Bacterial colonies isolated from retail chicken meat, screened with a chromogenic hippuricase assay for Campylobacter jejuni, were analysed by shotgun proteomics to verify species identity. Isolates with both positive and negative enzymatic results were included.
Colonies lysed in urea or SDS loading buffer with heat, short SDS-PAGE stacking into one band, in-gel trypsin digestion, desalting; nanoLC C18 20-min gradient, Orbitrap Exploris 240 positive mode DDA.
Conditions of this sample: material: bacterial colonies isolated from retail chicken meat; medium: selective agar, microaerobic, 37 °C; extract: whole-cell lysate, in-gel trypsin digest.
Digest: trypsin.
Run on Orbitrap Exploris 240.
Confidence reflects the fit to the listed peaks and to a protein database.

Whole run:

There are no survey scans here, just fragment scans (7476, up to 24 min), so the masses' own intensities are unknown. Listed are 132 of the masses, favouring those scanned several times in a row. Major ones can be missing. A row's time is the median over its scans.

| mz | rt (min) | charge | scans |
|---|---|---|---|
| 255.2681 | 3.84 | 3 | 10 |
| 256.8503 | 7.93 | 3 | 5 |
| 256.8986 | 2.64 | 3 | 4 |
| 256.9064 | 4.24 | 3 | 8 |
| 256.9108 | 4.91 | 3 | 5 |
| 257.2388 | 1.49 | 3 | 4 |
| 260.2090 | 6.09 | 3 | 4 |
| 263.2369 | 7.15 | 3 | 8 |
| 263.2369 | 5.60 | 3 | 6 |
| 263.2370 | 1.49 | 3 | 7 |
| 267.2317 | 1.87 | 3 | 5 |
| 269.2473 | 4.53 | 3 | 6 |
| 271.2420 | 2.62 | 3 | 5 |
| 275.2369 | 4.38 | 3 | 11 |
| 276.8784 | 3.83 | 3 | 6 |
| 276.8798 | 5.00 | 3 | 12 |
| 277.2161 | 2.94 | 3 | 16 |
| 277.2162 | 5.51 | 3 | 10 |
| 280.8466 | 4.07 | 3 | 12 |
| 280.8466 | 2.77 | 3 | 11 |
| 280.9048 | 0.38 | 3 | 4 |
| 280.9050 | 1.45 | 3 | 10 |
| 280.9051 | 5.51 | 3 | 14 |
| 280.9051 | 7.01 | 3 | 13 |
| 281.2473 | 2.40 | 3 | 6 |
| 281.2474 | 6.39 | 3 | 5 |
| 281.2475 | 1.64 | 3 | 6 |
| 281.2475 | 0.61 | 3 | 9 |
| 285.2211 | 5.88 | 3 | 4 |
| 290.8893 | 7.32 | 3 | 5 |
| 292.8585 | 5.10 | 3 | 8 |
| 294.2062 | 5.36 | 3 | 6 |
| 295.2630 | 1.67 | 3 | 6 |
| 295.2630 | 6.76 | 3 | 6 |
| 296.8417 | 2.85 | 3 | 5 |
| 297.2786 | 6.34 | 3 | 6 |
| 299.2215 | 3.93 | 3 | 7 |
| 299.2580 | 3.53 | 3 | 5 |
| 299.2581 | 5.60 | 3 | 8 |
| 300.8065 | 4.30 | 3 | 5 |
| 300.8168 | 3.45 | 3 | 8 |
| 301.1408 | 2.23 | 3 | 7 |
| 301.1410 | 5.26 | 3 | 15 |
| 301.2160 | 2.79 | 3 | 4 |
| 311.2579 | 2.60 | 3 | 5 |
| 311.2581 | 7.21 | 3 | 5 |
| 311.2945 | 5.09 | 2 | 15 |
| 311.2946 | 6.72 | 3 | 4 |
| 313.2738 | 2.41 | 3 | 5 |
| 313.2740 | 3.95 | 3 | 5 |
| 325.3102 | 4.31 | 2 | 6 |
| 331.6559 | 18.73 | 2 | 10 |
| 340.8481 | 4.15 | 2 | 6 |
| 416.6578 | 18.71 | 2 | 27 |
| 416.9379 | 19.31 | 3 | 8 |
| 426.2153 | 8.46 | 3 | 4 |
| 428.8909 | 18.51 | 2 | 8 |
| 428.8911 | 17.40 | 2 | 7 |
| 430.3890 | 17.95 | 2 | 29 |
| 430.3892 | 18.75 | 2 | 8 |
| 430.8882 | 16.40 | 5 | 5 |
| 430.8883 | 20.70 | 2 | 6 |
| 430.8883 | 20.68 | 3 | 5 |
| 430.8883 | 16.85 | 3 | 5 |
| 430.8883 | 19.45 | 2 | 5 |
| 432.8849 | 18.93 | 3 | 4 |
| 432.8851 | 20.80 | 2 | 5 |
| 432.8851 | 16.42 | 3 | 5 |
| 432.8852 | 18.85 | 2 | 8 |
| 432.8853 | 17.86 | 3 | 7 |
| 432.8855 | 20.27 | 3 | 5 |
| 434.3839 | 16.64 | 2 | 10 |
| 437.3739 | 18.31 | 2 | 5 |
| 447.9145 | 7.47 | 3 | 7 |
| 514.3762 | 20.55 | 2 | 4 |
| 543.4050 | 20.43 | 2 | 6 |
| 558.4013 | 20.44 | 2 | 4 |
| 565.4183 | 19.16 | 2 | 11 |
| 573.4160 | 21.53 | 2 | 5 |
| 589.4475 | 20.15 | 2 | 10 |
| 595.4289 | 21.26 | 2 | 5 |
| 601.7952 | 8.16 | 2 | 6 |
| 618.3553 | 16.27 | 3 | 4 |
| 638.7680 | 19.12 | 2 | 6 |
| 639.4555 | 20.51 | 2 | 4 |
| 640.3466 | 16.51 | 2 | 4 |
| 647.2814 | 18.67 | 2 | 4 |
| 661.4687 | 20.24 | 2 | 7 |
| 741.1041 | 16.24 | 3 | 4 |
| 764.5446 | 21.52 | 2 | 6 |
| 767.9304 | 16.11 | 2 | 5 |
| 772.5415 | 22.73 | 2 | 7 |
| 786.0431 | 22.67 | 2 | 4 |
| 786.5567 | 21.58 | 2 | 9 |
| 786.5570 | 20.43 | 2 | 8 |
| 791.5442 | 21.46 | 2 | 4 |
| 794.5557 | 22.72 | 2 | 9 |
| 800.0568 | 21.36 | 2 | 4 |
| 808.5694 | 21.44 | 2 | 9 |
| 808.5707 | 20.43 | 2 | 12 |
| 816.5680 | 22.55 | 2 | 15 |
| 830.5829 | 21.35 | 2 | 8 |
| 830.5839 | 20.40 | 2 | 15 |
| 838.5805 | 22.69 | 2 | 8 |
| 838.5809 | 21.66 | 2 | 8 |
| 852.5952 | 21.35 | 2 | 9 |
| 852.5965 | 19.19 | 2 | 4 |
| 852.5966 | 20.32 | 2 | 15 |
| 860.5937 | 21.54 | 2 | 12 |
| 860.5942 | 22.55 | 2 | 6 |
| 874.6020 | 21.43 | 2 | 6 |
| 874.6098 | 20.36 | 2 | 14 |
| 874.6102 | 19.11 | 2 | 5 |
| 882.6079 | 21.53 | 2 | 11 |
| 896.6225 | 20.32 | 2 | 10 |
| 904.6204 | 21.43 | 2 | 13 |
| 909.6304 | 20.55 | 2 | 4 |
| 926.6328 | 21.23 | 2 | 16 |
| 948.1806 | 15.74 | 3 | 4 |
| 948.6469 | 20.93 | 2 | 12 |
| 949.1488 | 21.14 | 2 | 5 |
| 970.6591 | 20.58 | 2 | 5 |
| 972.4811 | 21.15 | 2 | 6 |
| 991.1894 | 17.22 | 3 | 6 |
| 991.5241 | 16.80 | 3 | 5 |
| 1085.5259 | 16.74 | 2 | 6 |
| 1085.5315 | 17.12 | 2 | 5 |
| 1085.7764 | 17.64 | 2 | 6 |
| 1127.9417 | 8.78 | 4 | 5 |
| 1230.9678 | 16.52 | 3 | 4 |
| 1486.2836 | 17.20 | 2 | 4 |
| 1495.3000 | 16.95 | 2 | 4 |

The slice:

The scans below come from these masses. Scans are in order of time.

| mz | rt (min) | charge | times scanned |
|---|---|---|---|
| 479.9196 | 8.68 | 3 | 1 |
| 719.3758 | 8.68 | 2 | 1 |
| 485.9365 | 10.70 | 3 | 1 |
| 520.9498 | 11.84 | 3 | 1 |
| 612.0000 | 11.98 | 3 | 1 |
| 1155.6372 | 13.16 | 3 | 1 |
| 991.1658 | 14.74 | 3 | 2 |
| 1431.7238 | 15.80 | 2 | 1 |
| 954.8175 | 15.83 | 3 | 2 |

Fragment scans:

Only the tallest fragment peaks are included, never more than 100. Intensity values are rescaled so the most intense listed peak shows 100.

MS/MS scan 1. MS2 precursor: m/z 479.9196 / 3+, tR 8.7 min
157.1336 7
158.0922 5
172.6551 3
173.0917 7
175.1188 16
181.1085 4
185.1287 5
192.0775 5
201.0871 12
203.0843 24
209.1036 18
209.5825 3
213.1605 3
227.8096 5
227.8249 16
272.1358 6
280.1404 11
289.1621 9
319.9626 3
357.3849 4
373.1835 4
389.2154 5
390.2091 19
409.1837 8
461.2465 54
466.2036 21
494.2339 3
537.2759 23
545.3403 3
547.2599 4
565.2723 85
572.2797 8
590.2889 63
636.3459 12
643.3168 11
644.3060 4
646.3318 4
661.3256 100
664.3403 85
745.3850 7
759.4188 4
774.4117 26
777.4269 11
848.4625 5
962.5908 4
Annotation: 175.1188 y1, 289.1621 y2, 390.2091 y3, 461.2465 y4, 590.2889 y5, 661.3256 y6, 774.4117 y7, 209.1036 b2, 280.1404 b3, 409.1837 b4, 466.2036 b5, 565.2723 b6, 664.3403 b7, 777.4269 b8, 389.2154 b8++, 848.4625 b9, 158.0922 y1-NH3, 272.1358 y2-NH3, 373.1835 y3-NH3, 572.2797 y5-H2O, 643.3168 y6-H2O, 644.3060 y6-NH3, 547.2599 b6-H2O, 646.3318 b7-H2O, 759.4188 b8-H2O, 181.1085 a2, 537.2759 a6, 636.3459 a7, 157.1336 internal IA-CO, 173.0917 internal AT, 185.1287 internal IA, 201.0871 internal AE, 213.1605 internal VI
Candidate peptides:
* AHAEGVVIAEATNR (prob. 99%)

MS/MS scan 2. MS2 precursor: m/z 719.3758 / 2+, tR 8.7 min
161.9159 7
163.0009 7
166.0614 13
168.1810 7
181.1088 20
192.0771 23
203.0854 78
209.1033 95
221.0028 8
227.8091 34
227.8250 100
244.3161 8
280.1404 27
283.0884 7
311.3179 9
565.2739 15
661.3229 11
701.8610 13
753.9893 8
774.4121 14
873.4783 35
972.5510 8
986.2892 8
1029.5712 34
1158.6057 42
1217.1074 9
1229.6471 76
Same neutral mass as scan 1, at another charge and at about the same time. Recurring here: that scan's b2, b3, b6, y6 and y7.
Annotation: 661.3229 y6, 774.4121 y7, 873.4783 y8, 972.5510 y9, 1029.5712 y10, 1158.6057 y11, 1229.6471 y12, 209.1033 b2, 280.1404 b3, 565.2739 b6, 181.1088 a2
Candidate peptides:
* AHAEGVVIAEATNR (prob. 99%)

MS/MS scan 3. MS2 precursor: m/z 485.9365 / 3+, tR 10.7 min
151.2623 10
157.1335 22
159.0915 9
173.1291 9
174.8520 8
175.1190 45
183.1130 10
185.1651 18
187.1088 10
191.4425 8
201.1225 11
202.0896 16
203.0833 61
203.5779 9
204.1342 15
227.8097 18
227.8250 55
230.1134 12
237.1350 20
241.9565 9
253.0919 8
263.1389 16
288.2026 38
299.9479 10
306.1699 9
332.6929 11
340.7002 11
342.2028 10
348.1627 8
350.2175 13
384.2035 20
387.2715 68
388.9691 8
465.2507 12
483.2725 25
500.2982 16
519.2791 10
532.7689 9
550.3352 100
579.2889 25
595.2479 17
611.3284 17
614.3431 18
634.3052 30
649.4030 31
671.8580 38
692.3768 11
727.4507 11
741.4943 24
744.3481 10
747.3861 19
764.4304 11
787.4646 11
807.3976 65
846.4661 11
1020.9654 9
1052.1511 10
Annotation: 175.1190 y1, 288.2026 y2, 387.2715 y3, 550.3352 y4, 649.4030 y5, 764.4304 y6, 350.2175 b3, 465.2507 b4, 579.2889 b6, 692.3768 b7, 807.3976 b8, 185.1651 a2
Candidate peptides:
* VLHDGGLDVYVIR (prob. 99%)

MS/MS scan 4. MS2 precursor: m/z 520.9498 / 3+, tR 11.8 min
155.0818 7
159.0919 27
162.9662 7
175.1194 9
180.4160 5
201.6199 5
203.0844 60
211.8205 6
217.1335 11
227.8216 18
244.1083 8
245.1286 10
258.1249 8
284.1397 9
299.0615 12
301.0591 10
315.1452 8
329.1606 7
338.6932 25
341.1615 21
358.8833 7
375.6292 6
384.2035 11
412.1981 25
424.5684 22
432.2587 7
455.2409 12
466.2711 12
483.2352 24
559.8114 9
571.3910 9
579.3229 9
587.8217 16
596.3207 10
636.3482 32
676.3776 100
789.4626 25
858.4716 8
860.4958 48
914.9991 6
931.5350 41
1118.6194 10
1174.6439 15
Annotation: 175.1194 y1, 432.2587 y3, 579.3229 y4, 676.3776 y5, 338.6932 y5++, 789.4626 y6, 860.4958 y7, 931.5350 y8, 466.2711 y8++, 1174.6439 y10, 587.8217 y10++, 636.3482 y11++, 424.5684 y11+++, 155.0818 internal PG, 217.1335 internal FP-CO, 244.1083 internal GW, 245.1286 internal FP, 258.1249 internal WA, 315.1452 internal GWA, 329.1606 internal WAA, 341.1615 internal PGW, 412.1981 internal PGWA, 483.2352 internal PGWAA, 596.3207 internal PGWAAL, 159.0919 immonium W
Candidate peptides:
* AAFPGWAALPFKER (prob. 99%)

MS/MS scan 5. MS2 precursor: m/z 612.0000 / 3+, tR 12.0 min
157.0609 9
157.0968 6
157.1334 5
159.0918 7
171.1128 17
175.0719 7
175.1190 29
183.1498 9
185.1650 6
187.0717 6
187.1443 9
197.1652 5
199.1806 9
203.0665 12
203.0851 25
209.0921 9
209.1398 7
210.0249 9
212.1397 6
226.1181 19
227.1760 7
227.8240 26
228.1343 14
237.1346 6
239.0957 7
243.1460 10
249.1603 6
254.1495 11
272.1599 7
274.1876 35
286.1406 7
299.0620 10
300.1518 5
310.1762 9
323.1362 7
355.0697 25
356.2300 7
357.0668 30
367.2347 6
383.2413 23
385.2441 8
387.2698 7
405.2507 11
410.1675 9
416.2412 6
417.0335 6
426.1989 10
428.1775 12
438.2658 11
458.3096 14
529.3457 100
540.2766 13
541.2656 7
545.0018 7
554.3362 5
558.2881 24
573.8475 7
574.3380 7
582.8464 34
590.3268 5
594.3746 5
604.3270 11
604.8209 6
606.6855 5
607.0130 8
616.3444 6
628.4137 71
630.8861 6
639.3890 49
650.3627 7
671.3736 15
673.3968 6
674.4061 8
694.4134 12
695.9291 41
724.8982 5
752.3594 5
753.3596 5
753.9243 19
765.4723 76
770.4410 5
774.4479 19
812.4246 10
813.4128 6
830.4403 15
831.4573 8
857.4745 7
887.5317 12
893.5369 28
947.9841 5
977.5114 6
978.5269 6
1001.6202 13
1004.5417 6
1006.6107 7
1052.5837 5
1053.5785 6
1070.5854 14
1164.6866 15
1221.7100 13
Annotation: no assignments
Candidate peptides: no peptide assigned

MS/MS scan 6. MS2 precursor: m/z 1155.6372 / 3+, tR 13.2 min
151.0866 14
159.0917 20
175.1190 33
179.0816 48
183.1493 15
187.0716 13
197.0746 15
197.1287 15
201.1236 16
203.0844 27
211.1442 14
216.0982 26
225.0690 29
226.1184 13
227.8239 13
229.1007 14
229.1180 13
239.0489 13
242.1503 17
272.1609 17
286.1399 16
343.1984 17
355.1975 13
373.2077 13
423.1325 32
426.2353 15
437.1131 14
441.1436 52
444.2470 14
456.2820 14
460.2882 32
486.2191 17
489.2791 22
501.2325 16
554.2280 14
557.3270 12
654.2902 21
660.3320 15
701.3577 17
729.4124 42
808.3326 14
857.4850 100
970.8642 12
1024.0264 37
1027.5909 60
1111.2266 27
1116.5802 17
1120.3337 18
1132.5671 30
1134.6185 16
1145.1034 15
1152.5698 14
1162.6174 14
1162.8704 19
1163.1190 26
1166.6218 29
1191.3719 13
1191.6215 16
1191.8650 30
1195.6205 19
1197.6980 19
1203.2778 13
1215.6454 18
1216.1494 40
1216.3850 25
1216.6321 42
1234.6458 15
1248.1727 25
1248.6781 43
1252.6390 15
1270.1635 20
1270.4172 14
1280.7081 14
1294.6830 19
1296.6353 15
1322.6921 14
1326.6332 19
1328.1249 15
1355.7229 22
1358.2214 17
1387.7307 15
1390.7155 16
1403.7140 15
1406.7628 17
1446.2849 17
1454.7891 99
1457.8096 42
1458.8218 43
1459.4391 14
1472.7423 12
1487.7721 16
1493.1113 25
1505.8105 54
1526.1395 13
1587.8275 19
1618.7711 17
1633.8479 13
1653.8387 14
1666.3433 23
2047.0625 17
Annotation: 175.1190 y1, 489.2791 y5, 701.3577 y7, 1134.6185 y23++, 1248.1727 y26++, 1355.7229 y28++, 1454.7891 y30++, 343.1984 b4, 456.2820 b5, 557.3270 b6, 1446.2849 y30-NH3++, 1248.6781 y26++ 13C
Candidate peptides:
* AITGLTPTSQGAVYASARPNLLGVGAALIPDLSGGR (prob. 65%)

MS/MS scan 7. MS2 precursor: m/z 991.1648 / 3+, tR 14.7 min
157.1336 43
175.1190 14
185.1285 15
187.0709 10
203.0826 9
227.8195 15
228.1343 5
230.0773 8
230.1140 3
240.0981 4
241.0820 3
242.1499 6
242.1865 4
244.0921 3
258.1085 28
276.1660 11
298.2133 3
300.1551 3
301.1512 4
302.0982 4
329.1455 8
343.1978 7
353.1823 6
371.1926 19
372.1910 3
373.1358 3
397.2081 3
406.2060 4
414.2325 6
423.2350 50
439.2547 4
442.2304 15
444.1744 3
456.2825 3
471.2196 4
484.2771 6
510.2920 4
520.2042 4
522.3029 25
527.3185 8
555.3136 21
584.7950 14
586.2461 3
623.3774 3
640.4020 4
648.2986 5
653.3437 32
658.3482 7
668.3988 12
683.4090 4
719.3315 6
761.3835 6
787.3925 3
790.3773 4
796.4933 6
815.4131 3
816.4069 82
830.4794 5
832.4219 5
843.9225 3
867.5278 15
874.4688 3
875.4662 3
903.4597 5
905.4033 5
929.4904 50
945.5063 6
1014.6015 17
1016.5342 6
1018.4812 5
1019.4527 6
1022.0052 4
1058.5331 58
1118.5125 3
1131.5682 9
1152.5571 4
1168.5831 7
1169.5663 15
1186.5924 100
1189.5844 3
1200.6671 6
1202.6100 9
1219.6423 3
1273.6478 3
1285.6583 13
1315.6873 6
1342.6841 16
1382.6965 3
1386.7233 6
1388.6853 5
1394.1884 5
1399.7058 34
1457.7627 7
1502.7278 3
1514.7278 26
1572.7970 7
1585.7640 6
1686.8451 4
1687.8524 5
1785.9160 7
Annotation: 175.1190 y1, 276.1660 y2, 423.2350 y3, 522.3029 y4, 653.3437 y5, 816.4069 y6, 929.4904 y7, 1058.5331 y8, 1186.5924 y9, 1285.6583 y10, 1342.6841 y11, 1399.7058 y12, 1514.7278 y13, 1585.7640 y14, 1152.5571 y21++, 1394.1884 y26++, 185.1285 b2, 242.1499 b3, 371.1926 b4, 442.2304 b5, 555.3136 b6, 668.3988 b7, 796.4933 b8, 867.5278 b9, 1014.6015 b10, 1200.6671 b12, 1315.6873 b13, 658.3482 b13++, 1386.7233 b14, 1457.7627 b15, 1572.7970 b16, 815.4131 b17++, 1686.8451 b18, 843.9225 b18++, 1785.9160 b19, 1022.0052 b21++, 406.2060 y3-NH3, 1168.5831 y9-H2O, 1169.5663 y9-NH3, 584.7950 y9-H2O++, 353.1823 b4-H2O, 157.1336 a2, 343.1978 a4, 414.2325 a5, 527.3185 a6, 640.4020 a7, 187.0709 internal GE, 228.1343 internal VQ, 230.0773 internal DGG, 230.1140 internal QE-CO, 240.0981 internal QE-H2O, 242.1865 internal LK, 244.0921 internal ADG, 258.1085 internal QE, 298.2133 internal ALL, 300.1551 internal IGE, 302.0982 internal GED, 329.1455 internal DGGV, 373.1358 internal GEDA, 1687.8524 b18 13C
Candidate peptides:
* AIGEALLKAFGEDAADGGVQEIYMVFTR (prob. 99%)

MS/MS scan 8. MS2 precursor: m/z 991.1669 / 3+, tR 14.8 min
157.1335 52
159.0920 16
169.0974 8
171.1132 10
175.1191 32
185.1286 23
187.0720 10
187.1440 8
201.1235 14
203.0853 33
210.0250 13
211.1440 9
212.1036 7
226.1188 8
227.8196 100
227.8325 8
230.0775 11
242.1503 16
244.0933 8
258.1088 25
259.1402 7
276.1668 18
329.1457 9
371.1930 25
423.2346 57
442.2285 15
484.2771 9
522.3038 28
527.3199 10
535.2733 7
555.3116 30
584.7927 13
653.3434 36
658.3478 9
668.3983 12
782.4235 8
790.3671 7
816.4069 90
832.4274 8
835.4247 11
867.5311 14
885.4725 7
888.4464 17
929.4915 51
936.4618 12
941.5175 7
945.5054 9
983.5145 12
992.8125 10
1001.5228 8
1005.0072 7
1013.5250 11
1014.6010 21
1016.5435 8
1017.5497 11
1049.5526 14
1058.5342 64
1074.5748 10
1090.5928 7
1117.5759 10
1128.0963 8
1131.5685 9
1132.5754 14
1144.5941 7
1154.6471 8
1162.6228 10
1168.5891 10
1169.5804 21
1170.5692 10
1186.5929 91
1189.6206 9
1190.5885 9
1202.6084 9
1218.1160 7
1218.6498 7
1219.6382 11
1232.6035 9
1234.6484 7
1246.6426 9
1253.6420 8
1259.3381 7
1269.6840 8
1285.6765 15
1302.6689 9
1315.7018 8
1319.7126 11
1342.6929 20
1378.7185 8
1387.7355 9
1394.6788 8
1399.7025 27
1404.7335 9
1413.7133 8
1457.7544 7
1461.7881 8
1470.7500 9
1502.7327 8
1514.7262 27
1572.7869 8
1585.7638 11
Same precursor as scan 7 and at about the same time. The peaks in common include scan 7's y6, y7, y8, y9, y11, y12, y13 and y14.
Annotation: 175.1191 y1, 276.1668 y2, 423.2346 y3, 522.3038 y4, 653.3434 y5, 816.4069 y6, 929.4915 y7, 1058.5342 y8, 1186.5929 y9, 1342.6929 y11, 1399.7025 y12, 1514.7262 y13, 1585.7638 y14, 185.1286 b2, 242.1503 b3, 371.1930 b4, 442.2285 b5, 555.3116 b6, 668.3983 b7, 867.5311 b9, 1014.6010 b10, 658.3478 b13++, 1457.7544 b15, 1572.7869 b16, 259.1402 y2-NH3, 1168.5891 y9-H2O, 584.7927 y9-H2O++, 157.1335 a2, 527.3199 a6, 171.1132 internal IG, 187.0720 internal GE, 230.0775 internal DGG, 244.0933 internal ADG, 258.1088 internal QE, 329.1457 internal DGGV
Candidate peptides:
* AIGEALLKAFGEDAADGGVQEIYMVFTR (prob. 99%)

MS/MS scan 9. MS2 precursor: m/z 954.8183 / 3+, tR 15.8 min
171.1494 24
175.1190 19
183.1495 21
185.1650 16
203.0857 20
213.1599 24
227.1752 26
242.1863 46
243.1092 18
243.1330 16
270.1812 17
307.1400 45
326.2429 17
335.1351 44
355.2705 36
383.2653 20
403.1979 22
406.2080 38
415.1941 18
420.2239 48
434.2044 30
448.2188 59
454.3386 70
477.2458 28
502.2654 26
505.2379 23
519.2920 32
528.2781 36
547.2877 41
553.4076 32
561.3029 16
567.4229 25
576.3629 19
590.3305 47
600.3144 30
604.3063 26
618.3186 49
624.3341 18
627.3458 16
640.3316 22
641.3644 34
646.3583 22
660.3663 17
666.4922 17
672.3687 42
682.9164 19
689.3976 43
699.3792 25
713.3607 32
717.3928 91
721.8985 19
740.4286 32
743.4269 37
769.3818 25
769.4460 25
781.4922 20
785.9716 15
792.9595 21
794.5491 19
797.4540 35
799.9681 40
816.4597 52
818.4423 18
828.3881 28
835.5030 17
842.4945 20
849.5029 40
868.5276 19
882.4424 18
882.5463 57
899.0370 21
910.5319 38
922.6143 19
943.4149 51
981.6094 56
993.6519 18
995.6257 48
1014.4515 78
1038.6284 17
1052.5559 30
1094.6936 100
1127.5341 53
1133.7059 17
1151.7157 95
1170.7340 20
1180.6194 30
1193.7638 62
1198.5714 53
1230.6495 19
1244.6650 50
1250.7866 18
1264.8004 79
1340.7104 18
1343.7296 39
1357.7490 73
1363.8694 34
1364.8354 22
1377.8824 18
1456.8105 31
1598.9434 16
Annotation: 175.1190 y1, 713.3607 y5, 828.3881 y6, 943.4149 y7, 1014.4515 y8, 1127.5341 y9, 1198.5714 y10, 640.3316 b7, 1052.5559 b11, 1180.6194 b12
Candidate peptides:
* SGGDPLLELAVQLEEIALADDYFVER (prob. 90%)

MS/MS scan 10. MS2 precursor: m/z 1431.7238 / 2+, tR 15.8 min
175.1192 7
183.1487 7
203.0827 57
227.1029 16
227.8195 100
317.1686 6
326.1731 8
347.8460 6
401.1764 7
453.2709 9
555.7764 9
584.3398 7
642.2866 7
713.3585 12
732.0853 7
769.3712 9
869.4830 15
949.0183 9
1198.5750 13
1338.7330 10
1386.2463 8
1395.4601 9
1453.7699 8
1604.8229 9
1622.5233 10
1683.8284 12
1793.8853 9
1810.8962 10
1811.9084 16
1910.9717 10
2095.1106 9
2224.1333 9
The same neutral mass as scan 9, in a different charge state and at about the same time. Shared peaks include scan 9's y1, y5 and y10.
Annotation: 175.1192 y1, 713.3585 y5, 1198.5750 y10, 1810.8962 y15, 769.3712 b8, 1793.8853 y15-NH3, 1811.9084 y15 13C
Candidate peptides:
* SGGDPLLELAVQLEEIALADDYFVER (prob. 60%)

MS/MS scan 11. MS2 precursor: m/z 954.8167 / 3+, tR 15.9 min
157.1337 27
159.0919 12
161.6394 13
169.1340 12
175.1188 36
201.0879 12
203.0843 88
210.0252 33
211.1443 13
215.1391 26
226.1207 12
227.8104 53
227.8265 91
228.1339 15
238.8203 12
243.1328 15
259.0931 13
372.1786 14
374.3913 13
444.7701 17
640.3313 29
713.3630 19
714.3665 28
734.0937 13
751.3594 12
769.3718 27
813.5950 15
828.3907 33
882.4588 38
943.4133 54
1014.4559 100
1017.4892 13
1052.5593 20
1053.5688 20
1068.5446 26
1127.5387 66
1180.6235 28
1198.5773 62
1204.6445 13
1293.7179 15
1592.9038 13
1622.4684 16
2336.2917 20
Same precursor as scan 9 and at about the same time. The peaks in common include that scan's b12, y1, y5, y6, y7, y8, y9 and y10.
Annotation: 175.1188 y1, 713.3630 y5, 828.3907 y6, 943.4133 y7, 1014.4559 y8, 1127.5387 y9, 1198.5773 y10, 640.3313 b7, 769.3718 b8, 882.4588 b9, 1052.5593 b11, 1180.6235 b12, 1293.7179 b13, 751.3594 b8-H2O, 211.1443 internal PL, 215.1391 internal LE-CO, 228.1339 internal VQ, 243.1328 internal LE, 259.0931 internal EE, 372.1786 internal LEE, 1053.5688 b11 13C
Candidate peptides:
* SGGDPLLELAVQLEEIALADDYFVER (prob. 99%)

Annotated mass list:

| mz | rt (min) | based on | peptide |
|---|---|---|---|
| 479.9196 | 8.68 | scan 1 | AHAEGVVIAEATNR |
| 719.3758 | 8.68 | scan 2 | AHAEGVVIAEATNR |
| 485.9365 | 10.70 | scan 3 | VLHDGGLDVYVIR |
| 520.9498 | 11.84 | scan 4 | AAFPGWAALPFKER |
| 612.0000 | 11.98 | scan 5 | not assigned |
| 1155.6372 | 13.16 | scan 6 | AITGLTPTSQGAVYASARPNLLGVGAALIPDLSGGR (uncertain) |
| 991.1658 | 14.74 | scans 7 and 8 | AIGEALLKAFGEDAADGGVQEIYMVFTR |
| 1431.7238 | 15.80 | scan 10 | SGGDPLLELAVQLEEIALADDYFVER (uncertain) |
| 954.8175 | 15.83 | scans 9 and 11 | SGGDPLLELAVQLEEIALADDYFVER |